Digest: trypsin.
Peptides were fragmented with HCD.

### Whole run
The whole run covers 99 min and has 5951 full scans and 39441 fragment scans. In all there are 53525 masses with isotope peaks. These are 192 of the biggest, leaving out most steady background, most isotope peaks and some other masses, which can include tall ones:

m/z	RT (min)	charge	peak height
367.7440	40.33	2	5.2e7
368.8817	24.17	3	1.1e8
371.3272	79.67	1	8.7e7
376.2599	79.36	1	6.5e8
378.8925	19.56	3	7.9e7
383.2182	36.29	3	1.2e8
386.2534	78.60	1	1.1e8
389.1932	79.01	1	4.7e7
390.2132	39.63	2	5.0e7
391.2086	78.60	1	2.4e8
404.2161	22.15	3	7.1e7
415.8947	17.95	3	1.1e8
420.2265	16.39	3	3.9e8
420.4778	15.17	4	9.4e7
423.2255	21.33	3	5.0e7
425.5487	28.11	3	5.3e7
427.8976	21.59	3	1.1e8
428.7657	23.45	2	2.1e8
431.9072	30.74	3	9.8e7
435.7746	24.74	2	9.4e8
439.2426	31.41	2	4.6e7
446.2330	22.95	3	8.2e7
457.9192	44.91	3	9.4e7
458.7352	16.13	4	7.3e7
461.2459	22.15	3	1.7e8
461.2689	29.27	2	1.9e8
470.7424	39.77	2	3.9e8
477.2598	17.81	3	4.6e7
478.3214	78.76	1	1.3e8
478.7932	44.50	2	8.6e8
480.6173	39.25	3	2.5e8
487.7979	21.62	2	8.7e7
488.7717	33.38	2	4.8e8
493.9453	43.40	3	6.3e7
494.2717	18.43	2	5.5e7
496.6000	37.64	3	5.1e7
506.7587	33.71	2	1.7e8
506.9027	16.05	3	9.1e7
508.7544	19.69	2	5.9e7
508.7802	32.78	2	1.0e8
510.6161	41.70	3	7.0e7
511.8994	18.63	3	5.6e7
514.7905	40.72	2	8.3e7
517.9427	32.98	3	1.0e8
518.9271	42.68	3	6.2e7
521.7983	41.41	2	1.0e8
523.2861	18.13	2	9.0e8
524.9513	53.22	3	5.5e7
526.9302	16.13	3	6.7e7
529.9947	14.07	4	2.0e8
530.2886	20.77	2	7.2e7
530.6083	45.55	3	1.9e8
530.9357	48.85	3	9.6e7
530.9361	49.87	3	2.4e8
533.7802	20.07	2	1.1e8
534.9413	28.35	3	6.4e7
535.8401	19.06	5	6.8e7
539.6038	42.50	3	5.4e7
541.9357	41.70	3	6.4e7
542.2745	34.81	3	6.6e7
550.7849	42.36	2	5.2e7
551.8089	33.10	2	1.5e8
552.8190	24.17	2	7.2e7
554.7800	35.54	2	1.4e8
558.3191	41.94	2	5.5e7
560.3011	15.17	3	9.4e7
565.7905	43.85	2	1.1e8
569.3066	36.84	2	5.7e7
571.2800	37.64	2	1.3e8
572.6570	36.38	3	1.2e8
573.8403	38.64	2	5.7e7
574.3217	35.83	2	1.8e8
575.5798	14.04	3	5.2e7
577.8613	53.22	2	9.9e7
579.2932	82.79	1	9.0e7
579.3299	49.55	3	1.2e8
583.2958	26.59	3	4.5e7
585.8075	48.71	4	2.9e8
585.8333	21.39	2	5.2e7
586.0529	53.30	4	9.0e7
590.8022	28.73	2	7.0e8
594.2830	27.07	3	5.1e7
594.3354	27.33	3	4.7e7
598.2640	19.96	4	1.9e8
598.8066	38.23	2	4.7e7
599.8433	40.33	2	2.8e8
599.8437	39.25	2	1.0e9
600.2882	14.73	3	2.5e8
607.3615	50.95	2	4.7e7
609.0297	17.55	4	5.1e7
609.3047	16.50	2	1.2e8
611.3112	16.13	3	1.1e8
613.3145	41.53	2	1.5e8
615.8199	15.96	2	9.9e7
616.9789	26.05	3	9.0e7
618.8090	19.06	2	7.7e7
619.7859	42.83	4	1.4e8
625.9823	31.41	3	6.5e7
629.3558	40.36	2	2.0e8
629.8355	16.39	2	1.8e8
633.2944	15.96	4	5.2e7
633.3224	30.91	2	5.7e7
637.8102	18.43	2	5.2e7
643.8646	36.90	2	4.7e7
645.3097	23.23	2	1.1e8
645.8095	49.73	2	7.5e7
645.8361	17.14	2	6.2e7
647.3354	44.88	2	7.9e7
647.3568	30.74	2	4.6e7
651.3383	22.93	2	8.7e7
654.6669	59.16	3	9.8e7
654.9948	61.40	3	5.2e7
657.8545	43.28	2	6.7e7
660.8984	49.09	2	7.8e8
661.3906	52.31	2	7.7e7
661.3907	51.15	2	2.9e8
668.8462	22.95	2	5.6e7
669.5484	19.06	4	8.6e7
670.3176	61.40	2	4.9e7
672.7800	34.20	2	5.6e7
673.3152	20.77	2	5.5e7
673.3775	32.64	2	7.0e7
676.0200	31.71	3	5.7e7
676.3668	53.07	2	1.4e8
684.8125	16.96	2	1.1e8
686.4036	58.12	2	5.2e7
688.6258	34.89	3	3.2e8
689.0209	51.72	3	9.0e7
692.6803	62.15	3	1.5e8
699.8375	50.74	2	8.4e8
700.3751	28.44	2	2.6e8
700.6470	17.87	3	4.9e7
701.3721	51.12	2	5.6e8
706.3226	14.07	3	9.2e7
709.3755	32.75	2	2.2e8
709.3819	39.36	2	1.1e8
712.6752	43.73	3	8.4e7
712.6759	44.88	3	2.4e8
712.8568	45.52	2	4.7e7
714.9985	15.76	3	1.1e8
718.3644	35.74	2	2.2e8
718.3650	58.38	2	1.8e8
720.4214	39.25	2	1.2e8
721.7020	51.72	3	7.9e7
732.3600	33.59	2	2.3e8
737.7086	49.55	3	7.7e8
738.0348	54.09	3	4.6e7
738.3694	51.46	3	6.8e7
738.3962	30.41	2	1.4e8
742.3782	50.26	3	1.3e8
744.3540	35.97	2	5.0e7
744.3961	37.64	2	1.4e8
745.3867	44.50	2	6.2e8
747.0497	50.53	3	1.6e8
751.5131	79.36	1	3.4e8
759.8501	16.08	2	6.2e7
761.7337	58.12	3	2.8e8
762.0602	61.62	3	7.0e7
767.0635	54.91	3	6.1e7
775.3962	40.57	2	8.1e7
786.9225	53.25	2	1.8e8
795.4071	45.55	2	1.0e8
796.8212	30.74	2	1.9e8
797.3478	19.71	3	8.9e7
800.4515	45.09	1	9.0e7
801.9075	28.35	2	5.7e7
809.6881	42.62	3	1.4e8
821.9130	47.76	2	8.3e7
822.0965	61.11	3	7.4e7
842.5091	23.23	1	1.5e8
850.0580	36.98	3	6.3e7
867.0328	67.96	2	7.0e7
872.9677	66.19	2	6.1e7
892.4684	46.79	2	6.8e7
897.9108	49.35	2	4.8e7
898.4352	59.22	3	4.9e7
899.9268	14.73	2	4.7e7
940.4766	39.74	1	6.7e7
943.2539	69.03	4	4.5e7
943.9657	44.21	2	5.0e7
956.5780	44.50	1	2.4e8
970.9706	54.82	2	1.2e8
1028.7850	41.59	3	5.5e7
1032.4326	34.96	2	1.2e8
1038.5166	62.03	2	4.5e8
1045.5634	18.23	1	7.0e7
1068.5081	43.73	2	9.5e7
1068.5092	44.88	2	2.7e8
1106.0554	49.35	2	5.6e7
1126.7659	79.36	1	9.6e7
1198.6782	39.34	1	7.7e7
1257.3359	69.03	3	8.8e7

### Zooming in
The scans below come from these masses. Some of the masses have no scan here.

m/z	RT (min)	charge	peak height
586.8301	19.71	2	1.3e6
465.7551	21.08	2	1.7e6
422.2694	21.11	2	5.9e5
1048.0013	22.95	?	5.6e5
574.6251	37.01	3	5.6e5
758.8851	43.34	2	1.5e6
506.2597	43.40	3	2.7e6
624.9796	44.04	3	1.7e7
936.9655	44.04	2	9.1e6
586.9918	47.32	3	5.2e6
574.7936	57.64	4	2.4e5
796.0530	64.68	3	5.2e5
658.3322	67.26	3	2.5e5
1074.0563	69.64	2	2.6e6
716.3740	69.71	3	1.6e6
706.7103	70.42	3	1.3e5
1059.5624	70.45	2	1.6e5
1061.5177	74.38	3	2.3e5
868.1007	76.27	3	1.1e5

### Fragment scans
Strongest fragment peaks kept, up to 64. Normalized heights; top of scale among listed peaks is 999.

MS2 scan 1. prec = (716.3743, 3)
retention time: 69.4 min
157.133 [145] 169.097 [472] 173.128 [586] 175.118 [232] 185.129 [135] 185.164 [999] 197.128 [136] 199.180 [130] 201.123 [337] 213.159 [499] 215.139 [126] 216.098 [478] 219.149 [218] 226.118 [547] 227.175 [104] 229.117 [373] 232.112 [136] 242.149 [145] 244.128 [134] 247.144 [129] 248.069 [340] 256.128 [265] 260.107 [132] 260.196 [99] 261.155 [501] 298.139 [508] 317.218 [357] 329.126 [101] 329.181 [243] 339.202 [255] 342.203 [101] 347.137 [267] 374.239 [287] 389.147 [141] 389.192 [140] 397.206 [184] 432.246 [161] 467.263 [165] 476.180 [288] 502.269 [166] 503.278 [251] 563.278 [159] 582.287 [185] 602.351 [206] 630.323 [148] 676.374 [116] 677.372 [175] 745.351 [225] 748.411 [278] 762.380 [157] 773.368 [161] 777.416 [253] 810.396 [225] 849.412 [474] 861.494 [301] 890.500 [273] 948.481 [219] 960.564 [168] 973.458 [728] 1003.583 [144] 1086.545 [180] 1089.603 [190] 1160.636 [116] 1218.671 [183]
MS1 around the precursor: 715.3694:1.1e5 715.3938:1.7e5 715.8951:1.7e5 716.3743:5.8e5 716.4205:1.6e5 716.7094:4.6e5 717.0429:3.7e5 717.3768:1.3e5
Call: YPQLQDLDILVSC(cam)VEINK (very strong)
Identified fragments: b8 = 973.458 | y2 = 261.155 | y7 = 849.412 | int SC(cam)VE = 476.180 | y3 = 374.239 | int VSC(cam) = 347.137 | int PQL = 339.202 | y4 = 503.278 | b6 = 745.351 | y8 = 948.481 | y5 = 602.351 | int PQLQD = 582.287 | b9 = 1086.545 | b4 = 502.269 | int PQLQ = 467.263 | y6 = 762.380 | b5 = 630.323 | int C(cam)VE = 389.147 | y2-NH3 = 244.128 | int VSC(cam)-H2O = 329.126 | int LDI = 342.203
Apparently also in the isolation window: ATPAEVLANAFGLR [z=2] - y1 = 175.118 | y6 = 677.372 | y7 = 748.411 | y8 = 861.494 | y9 = 960.564 | y10 = 1089.603 | y11 = 1160.636

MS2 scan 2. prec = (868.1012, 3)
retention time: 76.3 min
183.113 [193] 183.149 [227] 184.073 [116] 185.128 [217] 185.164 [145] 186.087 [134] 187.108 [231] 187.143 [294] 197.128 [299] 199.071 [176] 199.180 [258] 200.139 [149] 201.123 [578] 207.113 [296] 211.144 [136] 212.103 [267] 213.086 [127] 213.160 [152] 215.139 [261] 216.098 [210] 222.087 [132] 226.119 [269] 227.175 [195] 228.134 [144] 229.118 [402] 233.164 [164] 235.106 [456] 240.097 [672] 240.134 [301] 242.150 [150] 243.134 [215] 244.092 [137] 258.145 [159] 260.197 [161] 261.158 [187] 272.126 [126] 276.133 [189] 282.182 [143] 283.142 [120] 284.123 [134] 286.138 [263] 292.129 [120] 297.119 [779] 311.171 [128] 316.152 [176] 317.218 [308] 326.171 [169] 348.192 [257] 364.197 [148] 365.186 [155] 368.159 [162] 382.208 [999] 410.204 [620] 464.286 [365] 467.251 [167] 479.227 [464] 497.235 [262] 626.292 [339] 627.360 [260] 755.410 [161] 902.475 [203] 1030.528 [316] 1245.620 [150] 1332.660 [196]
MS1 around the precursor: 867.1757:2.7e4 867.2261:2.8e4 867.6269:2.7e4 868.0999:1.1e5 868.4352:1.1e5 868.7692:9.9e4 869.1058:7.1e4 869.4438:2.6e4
Call: (pyro)-QQGISFLIGDVESSQGAFQYFGLK (very strong)
Identified fragments: a4 = 382.208 | b3 = 297.119 | b2 = 240.097 | b4 = 410.204 | b5-H2O = 479.227 | y4 = 464.286 | b6-H2O = 626.292 | y9 = 1030.528 | y3 = 317.218 | int GIS-H2O = 240.134 | a2 = 212.103 | int IGD = 286.138 | b5 = 497.235 | int ISF = 348.192 | y7 = 902.475 | y12 = 1332.660 | int GAF = 276.133 | int VES = 316.152 | int YFG = 368.159 | y6 = 755.410 | y2 = 260.197 | int GIS = 258.145 | y11 = 1245.620 | b2-H2O = 222.087 | int GDV = 272.126

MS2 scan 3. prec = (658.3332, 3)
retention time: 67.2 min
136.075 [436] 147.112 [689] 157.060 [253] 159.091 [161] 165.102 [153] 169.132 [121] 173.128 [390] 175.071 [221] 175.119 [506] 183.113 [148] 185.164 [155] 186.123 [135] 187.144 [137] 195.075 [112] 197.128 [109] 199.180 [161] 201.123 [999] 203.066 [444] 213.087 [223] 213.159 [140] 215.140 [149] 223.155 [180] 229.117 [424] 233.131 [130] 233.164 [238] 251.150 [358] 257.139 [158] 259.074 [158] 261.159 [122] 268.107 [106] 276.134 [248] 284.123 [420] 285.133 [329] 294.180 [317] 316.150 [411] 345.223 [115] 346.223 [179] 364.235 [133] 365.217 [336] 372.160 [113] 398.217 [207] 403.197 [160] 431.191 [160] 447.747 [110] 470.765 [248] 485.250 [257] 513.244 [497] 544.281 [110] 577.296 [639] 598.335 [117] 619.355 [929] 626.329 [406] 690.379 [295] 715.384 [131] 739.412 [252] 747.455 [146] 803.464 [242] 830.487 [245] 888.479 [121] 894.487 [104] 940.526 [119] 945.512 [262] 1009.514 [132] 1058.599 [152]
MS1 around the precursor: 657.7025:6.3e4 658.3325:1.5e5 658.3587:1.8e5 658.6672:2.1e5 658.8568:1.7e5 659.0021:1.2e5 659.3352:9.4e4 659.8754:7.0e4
Call: SDLFQM(ox)LLDM(ox)KPSFIR (strong)
Identified fragments: y5 = 619.355 | y1 = 175.119 | b2 = 203.066 | b3 = 316.150 | y8-CH4SO = 945.512 | y7-CH4SO = 830.487 | a2 = 175.071 | y9-CH4SO = 1058.599 | y6 = 747.455 | y8 = 1009.514 | y7^2 = 447.747 | y7 = 894.487

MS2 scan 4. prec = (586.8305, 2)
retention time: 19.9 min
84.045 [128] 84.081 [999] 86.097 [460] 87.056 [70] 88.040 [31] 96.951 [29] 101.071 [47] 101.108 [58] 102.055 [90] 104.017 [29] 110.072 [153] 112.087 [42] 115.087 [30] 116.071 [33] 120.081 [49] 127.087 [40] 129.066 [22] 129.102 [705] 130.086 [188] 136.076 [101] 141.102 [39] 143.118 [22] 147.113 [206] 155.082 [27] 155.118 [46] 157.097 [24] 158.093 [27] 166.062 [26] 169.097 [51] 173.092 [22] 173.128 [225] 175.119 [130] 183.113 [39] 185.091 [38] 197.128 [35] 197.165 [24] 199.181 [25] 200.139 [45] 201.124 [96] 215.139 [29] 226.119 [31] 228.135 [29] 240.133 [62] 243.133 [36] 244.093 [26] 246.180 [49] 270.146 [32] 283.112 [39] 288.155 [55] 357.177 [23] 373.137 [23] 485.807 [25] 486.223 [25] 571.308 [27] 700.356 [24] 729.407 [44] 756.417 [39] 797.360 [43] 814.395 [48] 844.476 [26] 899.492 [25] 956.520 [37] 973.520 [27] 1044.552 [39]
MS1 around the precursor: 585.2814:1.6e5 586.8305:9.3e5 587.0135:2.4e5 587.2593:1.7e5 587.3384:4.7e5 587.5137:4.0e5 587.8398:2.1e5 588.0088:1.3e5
Call: KAELEENLVK (very strong)
Identified fragments: K-NH3 immonium = 84.081 | y1-H2O = 129.102 | L/I immonium = 86.097 | y1 = 147.113 | y1-NH3 = 130.086 | E-H2O immonium = 84.045 | E immonium = 102.055 | N immonium = 87.056 | a1 = 101.108 | y2 = 246.180 | b7 = 814.395 | b2 = 200.139 | b7-NH3 = 797.360 | y9 = 1044.552 | b2-NH3 = 183.113 | b5 = 571.308 | y8 = 973.520 | y7 = 844.476 | int LEEN = 486.223 | b6 = 700.356 | int ENL = 357.177 | int EEN = 373.137

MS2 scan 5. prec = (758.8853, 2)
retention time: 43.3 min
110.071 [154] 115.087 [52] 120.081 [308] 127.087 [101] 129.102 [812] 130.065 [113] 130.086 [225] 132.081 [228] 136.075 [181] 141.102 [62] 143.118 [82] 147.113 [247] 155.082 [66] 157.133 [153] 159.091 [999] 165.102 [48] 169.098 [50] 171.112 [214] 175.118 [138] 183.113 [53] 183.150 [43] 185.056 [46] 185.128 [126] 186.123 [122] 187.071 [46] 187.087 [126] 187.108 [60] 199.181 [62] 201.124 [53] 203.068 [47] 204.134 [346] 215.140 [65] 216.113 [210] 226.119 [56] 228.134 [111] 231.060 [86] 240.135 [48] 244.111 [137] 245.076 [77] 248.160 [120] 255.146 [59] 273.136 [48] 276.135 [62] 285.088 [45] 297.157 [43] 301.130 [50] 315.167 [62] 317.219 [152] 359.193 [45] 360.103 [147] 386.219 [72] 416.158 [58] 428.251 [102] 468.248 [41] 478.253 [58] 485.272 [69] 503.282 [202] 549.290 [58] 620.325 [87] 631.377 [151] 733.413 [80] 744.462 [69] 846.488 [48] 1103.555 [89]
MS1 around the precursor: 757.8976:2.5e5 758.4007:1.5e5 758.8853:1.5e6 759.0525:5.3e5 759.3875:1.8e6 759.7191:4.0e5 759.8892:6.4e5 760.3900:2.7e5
Call: LGGWDDEIKGELGK (very strong)
Identified fragments: W immonium = 159.091 | y1-H2O = 129.102 | y2 = 204.134 | y1 = 147.113 | y1-NH3 = 130.086 | b2 = 171.112 | y5 = 503.282 | y3 = 317.219 | y6 = 631.377 | int DDE = 360.103 | y2-H2O = 186.123 | b3 = 228.134 | y4-H2O = 428.251 | y10 = 1103.555 | a2 = 143.118 | y5-H2O = 485.272 | y7 = 744.462 | int KGE = 315.167 | y2-NH3 = 187.108 | int GGWD = 416.158 | int GGW = 301.130 | int KGE-H2O = 297.157

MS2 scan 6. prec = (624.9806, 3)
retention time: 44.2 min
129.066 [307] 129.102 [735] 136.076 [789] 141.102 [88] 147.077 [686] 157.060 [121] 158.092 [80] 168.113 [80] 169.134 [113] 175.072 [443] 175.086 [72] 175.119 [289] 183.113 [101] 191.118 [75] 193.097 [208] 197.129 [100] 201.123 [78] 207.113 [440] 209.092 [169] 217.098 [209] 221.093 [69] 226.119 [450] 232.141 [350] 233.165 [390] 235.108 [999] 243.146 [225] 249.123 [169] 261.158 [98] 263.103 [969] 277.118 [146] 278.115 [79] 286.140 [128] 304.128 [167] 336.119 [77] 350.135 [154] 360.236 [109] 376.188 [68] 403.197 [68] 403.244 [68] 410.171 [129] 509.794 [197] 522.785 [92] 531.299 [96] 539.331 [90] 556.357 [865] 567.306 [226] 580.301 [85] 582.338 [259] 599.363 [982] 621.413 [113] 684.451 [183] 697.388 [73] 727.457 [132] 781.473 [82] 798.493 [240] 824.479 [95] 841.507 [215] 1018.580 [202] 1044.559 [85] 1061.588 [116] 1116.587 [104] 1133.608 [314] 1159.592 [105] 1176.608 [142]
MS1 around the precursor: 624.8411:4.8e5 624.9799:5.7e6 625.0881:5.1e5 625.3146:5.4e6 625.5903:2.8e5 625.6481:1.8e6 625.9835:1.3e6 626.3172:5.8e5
Call: unknown

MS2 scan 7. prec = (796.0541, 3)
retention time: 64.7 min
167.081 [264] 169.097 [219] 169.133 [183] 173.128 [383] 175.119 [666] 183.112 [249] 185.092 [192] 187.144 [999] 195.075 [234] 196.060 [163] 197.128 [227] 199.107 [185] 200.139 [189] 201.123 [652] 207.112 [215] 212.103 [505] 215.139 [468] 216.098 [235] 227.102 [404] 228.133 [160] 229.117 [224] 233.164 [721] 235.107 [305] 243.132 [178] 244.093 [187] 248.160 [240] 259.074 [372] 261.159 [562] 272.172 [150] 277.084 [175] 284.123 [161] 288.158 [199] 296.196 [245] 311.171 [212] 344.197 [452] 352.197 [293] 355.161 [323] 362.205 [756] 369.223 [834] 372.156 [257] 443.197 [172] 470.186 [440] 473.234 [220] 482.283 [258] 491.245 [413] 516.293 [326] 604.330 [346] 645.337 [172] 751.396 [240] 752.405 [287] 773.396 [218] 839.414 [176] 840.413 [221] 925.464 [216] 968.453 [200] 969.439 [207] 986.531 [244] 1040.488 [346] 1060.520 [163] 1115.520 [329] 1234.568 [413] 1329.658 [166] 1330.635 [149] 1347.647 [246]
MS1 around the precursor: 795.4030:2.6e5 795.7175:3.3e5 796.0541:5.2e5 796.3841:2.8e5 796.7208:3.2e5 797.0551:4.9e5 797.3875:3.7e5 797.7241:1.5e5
Call: ISISPEQDFTNIDSSFIENTK with an M+1 precursor (strong)
Identified fragments: y3 = 362.205 | b2 = 201.123 | int PEQD = 470.186 | y4 = 491.245 | a2 = 173.128 | y5 = 604.330 | y9 = 1040.488 | int PEQ = 355.161 | y6+i = 752.405 | b2-H2O = 183.112 | b3-H2O = 296.196 | y2 = 248.160 | y6 = 751.396 | y4-H2O = 473.234 | y8 = 925.464 | int SIS = 288.158

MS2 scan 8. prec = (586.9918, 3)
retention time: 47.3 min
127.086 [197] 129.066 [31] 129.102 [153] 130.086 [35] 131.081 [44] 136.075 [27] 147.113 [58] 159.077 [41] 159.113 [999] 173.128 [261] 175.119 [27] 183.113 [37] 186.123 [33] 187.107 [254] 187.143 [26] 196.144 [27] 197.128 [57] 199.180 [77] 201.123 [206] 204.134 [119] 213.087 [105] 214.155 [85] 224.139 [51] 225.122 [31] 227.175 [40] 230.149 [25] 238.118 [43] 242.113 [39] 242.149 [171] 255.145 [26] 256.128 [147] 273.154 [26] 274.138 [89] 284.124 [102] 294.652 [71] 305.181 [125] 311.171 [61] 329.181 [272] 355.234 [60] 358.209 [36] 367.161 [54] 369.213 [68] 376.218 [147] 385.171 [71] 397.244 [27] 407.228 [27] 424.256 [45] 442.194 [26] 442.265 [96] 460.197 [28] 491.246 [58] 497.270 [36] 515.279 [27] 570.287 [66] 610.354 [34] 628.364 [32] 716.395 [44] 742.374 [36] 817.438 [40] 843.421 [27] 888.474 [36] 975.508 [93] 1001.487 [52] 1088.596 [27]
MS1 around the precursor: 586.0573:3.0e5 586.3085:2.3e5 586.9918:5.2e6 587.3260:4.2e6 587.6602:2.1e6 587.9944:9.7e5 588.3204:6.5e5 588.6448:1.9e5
Call: unidentified

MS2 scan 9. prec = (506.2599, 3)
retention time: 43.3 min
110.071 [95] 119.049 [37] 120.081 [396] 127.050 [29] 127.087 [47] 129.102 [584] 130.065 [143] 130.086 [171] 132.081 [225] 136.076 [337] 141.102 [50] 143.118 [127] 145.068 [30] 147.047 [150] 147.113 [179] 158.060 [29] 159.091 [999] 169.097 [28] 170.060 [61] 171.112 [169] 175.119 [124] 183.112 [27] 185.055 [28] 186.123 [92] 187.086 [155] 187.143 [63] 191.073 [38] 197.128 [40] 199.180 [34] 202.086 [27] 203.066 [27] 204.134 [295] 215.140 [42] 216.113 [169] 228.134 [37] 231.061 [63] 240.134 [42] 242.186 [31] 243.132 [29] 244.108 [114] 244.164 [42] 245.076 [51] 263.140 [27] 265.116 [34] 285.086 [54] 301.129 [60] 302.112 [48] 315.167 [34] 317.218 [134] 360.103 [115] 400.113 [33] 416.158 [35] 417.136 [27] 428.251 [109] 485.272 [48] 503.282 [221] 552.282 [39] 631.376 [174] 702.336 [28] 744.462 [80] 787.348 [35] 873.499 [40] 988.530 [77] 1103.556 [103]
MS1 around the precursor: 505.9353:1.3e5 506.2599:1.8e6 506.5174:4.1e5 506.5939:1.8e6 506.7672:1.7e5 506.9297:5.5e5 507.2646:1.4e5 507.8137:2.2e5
Same neutral mass as scan 5, at another charge and at about the same time. Shared peaks include scan 5's b3, y1, y2, y3, y5, y6, y7 and y10.
Call: LGGWDDEIKGELGK (very strong)
Identified fragments: W immonium = 159.091 | y1-H2O = 129.102 | y2 = 204.134 | y5 = 503.282 | y1 = 147.113 | y6 = 631.376 | y1-NH3 = 130.086 | b2 = 171.112 | int GW-CO = 216.113 | y3 = 317.218 | a2 = 143.118 | int DDE = 360.103 | int GW = 244.108 | y4-H2O = 428.251 | y10 = 1103.556 | y2-H2O = 186.123 | y7 = 744.462 | y9 = 988.530 | int DD = 231.061 | int GGW = 301.129 | int DE = 245.076 | y5-H2O = 485.272 | int WD = 302.112 | int EI-CO = 215.140 | y8 = 873.499 | y10^2 = 552.282 | b3 = 228.134 | int GGWD = 416.158 | int KGE = 315.167 | int IK = 242.186 | int EI = 243.132 | y13^2 = 702.336 | int DD-CO = 203.066

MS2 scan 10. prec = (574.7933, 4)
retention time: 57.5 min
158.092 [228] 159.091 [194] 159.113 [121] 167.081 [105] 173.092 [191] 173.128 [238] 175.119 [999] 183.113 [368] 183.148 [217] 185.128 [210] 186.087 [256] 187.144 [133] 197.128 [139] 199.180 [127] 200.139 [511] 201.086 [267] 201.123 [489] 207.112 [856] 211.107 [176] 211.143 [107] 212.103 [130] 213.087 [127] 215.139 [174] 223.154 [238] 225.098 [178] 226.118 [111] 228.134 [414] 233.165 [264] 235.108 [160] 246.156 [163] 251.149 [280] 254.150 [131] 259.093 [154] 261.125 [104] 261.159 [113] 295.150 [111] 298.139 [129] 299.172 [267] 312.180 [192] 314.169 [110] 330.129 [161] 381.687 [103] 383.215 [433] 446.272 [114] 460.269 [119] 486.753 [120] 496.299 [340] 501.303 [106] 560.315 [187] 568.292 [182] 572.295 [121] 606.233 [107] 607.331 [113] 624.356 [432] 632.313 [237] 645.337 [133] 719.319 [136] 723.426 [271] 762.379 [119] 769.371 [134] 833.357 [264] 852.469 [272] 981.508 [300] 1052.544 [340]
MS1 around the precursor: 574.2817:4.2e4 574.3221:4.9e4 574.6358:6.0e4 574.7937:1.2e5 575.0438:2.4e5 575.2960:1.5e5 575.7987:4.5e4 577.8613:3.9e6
Call: SFSHM(ox)LNLANLAEEVQIAHR (very strong)
Identified fragments: y1 = 175.119 | a2 = 207.112 | y3 = 383.215 | y5 = 624.356 | y4 = 496.299 | y9 = 1052.544 | y8 = 981.508 | y7 = 852.469 | y6 = 723.426 | int NLA = 299.172 | b7 = 833.357 | y1-NH3 = 158.092 | y2 = 312.180 | int AEE = 330.129 | b2 = 235.108 | b6 = 719.319 | y5-NH3 = 607.331 | y2-NH3 = 295.150 | int LAE = 314.169 | b5 = 606.233

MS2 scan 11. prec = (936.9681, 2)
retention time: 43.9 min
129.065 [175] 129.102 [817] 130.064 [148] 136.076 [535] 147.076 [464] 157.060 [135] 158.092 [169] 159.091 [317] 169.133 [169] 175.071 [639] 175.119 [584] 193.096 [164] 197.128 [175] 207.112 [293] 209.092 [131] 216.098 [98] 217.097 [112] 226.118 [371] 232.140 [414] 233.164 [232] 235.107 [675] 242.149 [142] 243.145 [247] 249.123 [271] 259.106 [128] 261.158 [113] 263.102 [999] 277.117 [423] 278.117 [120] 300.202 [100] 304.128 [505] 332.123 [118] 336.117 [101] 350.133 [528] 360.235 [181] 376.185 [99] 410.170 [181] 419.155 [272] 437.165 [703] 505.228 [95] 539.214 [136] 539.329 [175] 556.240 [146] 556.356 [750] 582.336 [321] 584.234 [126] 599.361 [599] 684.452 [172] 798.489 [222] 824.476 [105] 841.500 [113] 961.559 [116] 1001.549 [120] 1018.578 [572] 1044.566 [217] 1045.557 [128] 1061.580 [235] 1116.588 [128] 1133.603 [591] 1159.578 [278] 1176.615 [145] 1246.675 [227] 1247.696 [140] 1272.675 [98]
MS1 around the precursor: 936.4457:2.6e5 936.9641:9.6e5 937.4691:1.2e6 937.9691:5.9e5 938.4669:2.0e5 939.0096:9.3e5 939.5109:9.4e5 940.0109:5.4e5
Call: unknown

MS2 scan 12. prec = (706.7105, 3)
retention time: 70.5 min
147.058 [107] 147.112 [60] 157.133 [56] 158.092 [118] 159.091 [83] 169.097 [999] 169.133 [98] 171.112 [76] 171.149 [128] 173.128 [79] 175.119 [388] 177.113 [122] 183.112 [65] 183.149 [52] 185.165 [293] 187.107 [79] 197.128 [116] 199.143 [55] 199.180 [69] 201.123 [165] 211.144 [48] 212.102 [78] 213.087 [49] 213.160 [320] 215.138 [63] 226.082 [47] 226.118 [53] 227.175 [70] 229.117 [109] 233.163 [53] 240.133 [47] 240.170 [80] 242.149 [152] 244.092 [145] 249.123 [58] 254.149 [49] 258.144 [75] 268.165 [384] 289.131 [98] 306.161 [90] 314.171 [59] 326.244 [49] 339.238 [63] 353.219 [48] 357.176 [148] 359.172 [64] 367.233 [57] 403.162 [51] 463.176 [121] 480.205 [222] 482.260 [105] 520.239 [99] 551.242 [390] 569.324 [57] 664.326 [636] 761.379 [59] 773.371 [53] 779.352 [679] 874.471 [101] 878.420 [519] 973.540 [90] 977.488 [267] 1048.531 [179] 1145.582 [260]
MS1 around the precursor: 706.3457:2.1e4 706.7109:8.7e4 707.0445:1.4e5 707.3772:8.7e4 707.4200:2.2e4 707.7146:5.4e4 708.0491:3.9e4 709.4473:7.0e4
Call: VLLQDFTGVPAVVDLAC(pam)MR (strong)
Identified fragments: int PA = 169.097 | y6 = 779.352 | y5 = 664.326 | y7 = 878.420 | y4 = 551.242 | y1 = 175.119 | int VPA = 268.165 | b2 = 213.160 | a2 = 185.165 | y8 = 977.488 | y10 = 1145.582 | y3 = 480.205 | y9 = 1048.531 | int DL-CO = 201.123 | int LQ = 242.149 | int LQD = 357.176 | int QD = 244.092 | int VV-CO = 171.149 | y3-NH3 = 463.176 | y1-NH3 = 158.092 | int VP = 197.128 | int DL = 229.117 | int PAVVD = 482.260 | b8 = 874.471 | int VP-CO = 169.133 | y2-NH3 = 289.131 | y2 = 306.161 | b9 = 973.540 | int AV = 171.112 | int TGV = 258.144 | int LL = 227.175 | int LL-CO = 199.180 | int LAC(pam) = 359.172 | int VVD = 314.171 | int FT = 249.123 | int VPAV = 367.233 | b5 = 569.324 | int VV = 199.143 | b3 = 326.244 | int GVP = 254.149 | int TGV-H2O = 240.133

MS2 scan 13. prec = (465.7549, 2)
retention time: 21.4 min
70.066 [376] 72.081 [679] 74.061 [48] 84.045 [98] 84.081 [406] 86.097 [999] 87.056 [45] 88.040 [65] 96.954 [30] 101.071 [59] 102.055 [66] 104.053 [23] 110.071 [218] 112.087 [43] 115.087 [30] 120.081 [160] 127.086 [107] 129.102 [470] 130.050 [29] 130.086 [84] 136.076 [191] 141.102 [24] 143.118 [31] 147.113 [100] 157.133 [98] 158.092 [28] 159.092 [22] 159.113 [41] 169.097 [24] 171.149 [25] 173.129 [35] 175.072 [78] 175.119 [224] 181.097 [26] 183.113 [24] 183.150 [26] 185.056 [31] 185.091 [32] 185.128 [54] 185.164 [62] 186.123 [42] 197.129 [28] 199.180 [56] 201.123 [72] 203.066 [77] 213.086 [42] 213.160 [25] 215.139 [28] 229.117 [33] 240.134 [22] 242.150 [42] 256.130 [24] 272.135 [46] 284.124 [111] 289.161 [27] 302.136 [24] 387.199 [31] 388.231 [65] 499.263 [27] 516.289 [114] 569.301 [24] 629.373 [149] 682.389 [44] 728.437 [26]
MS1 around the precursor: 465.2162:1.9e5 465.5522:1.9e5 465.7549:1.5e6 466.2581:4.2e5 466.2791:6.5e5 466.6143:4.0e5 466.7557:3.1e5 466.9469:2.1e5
Call: DSVLQVNR (very strong)
Identified fragments: L/I immonium = 86.097 | V immonium = 72.081 | y1 = 175.119 | y5 = 629.373 | y4 = 516.289 | b3-H2O = 284.124 | Q-NH3 immonium = 84.045 | a2 = 175.072 | b2 = 203.066 | y3 = 388.231 | a1 = 88.040 | int VL-CO = 185.164 | Q immonium = 101.071 | y2-NH3 = 272.135 | N immonium = 87.056 | R-NH3 immonium = 112.087 | int LQ = 242.150 | b2-H2O = 185.056 | y1-NH3 = 158.092 | y2 = 289.161 | y4-NH3 = 499.263 | y6 = 728.437 | int VL = 213.160 | b3 = 302.136

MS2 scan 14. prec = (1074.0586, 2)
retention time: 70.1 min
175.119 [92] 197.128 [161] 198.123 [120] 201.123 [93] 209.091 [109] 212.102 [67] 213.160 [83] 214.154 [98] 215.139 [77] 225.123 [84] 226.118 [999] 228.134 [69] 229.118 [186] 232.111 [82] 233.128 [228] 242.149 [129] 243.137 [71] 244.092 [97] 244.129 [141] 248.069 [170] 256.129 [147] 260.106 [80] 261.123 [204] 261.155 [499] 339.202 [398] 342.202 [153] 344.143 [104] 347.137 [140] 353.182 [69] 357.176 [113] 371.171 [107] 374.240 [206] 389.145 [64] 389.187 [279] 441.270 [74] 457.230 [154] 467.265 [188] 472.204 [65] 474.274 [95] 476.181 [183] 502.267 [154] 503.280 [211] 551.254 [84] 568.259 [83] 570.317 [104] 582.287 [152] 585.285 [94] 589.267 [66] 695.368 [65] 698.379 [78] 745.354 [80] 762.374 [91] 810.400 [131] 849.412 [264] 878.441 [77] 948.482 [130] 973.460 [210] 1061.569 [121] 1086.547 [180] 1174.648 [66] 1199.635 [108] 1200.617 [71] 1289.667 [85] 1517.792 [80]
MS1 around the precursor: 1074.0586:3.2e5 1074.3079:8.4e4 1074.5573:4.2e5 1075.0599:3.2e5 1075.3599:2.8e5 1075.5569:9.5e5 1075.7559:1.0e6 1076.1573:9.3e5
The same neutral mass as scan 1, in a different charge state. Recurring here: scan 1's b8, b9, y2, y3, y4, y6, y7 and y8.
Call: YPQLQDLDILVSC(cam)VEINK (very strong)
Identified fragments: y2 = 261.155 | int PQL = 339.202 | b3 = 389.187 | y7 = 849.412 | a2 = 233.128 | y4 = 503.280 | b8 = 973.460 | y3 = 374.240 | b2 = 261.123 | int PQLQ = 467.265 | int SC(cam)VE = 476.181 | b9 = 1086.547 | b4 = 502.267 | int DLDI = 457.230 | int LDI = 342.202 | int PQLQD = 582.287 | y2-NH3 = 244.129 | int VSC(cam) = 347.137 | y8 = 948.482 | y9 = 1061.569 | int LQD = 357.176 | b10 = 1199.635 | b3-H2O = 371.171 | int DLD = 344.143 | a4 = 474.274 | y6 = 762.374 | y11 = 1289.667 | b6 = 745.354 | y13 = 1517.792 | int DILV = 441.270 | y10 = 1174.648 | int QDLD = 472.204 | int PQLQDL = 695.368

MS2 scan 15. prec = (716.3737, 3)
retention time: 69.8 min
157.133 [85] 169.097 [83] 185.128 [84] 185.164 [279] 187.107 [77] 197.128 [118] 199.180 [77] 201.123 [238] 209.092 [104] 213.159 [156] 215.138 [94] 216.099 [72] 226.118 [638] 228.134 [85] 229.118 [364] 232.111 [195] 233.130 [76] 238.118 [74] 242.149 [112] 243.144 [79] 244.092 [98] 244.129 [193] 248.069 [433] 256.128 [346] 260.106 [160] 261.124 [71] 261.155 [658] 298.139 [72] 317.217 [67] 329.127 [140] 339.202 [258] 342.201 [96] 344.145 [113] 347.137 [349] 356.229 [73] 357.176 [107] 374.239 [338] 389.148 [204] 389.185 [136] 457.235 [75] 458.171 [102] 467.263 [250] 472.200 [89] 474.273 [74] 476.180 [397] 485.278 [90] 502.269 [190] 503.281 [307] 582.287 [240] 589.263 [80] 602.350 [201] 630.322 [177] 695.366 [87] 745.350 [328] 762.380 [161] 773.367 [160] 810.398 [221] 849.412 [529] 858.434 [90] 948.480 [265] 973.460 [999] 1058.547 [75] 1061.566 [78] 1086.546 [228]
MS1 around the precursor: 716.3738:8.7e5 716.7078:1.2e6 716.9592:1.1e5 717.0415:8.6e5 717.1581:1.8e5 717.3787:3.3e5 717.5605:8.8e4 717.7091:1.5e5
The same precursor as scan 1 and at about the same time. Shared peaks include that scan's b9, y2, y3, y4, y5, y6, y7 and y8.
Call: YPQLQDLDILVSC(cam)VEINK (very strong)
Identified fragments: b8 = 973.460 | y2 = 261.155 | int PQ = 226.118 | y7 = 849.412 | int SC(cam) = 248.069 | int SC(cam)VE = 476.180 | int DL = 229.118 | int VSC(cam) = 347.137 | y3 = 374.239 | b6 = 745.350 | y4 = 503.281 | int LV-CO = 185.164 | y8 = 948.480 | int PQL = 339.202 | int PQLQ = 467.263 | int PQLQD = 582.287 | int DL-CO = 201.123 | b9 = 1086.546 | int C(cam)VE = 389.148 | y5 = 602.350 | int C(cam)V-CO = 232.111 | y2-NH3 = 244.129 | b4 = 502.269 | b5 = 630.322 | y6 = 762.380 | int C(cam)V = 260.106 | int LV = 213.159 | int VSC(cam)-H2O = 329.127 | b3 = 389.185 | int DLD = 344.145 | int QL = 242.149 | int LQD = 357.176 | int QD = 244.092 | int LDI = 342.201 | b7 = 858.434 | int QDLD = 472.200 | int IN = 228.134 | int VS-H2O = 169.097 | y2-H2O = 243.144 | y9 = 1061.566 | int VS = 187.107 | a2 = 233.130 | a9 = 1058.547 | a4 = 474.273 | y3-H2O = 356.229 | int QD-CO = 216.099 | b2 = 261.124

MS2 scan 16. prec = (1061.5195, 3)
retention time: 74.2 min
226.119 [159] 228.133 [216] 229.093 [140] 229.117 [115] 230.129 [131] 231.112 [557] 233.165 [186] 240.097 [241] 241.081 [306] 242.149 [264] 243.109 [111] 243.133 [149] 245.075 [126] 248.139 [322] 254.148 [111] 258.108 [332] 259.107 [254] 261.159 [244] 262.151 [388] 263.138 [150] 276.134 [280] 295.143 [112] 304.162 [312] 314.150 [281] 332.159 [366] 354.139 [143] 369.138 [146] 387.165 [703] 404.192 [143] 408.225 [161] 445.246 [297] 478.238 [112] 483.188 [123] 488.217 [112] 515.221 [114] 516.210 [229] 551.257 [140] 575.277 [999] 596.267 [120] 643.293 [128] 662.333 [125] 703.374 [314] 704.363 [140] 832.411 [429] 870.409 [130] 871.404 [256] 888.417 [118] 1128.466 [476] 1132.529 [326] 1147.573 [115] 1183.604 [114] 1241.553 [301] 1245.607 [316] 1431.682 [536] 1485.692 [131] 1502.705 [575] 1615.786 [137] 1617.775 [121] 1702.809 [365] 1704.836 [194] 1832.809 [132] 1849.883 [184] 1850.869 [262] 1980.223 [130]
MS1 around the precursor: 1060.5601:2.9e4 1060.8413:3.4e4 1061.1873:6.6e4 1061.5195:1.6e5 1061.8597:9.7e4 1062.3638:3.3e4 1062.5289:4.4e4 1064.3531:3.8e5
Call: QFQEQNLPSFLFSLAGELANDEKPSESR with an M+1 precursor (very strong)
Identified fragments: y5 = 575.277 | b3-NH3 = 387.165 | y14 = 1502.705 | y13 = 1431.682 | y7 = 832.411 | y2 = 262.151 | int PSF = 332.159 | y16 = 1702.809 | int QE = 258.108 | y10 = 1132.529 | a2 = 248.139 | y11 = 1245.607 | y6 = 703.374 | int LPSF = 445.246 | int PSF-H2O = 314.150 | b2 = 276.134 | int LAG = 242.149 | b7-NH3 = 871.404 | b2-NH3 = 259.107 | int FL = 261.159 | int QE-H2O = 240.097 | b4-NH3 = 516.210 | int NL = 228.133 | int FL-CO = 233.165 | y17 = 1849.883 | int FLF = 408.225 | int EL = 243.133 | b3 = 404.192 | y15 = 1615.786 | y14-NH3 = 1485.692 | b7-H2O = 870.409 | b5-H2O = 643.293 | int DE = 245.075 | b7 = 888.417 | y21^2 = 1147.573 | b4-H2O = 515.221 | int QN = 243.109

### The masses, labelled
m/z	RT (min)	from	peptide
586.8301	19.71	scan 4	KAELEENLVK
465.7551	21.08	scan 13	DSVLQVNR
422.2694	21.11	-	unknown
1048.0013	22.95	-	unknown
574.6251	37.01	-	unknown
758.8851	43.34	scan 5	LGGWDDEIKGELGK
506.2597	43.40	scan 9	LGGWDDEIKGELGK
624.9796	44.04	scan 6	unknown
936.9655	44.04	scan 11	unknown
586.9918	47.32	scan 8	unknown
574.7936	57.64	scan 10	SFSHM(ox)LNLANLAEEVQIAHR
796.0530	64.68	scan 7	ISISPEQDFTNIDSSFIENTK with an M+1 precursor
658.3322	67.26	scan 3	SDLFQM(ox)LLDM(ox)KPSFIR
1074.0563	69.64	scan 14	YPQLQDLDILVSC(cam)VEINK
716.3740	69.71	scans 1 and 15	YPQLQDLDILVSC(cam)VEINK
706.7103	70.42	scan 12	VLLQDFTGVPAVVDLAC(pam)MR
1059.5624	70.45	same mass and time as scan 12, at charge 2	VLLQDFTGVPAVVDLAC(pam)MR
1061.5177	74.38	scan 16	QFQEQNLPSFLFSLAGELANDEKPSESR with an M+1 precursor
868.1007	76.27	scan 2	(pyro)-QQGISFLIGDVESSQGAFQYFGLK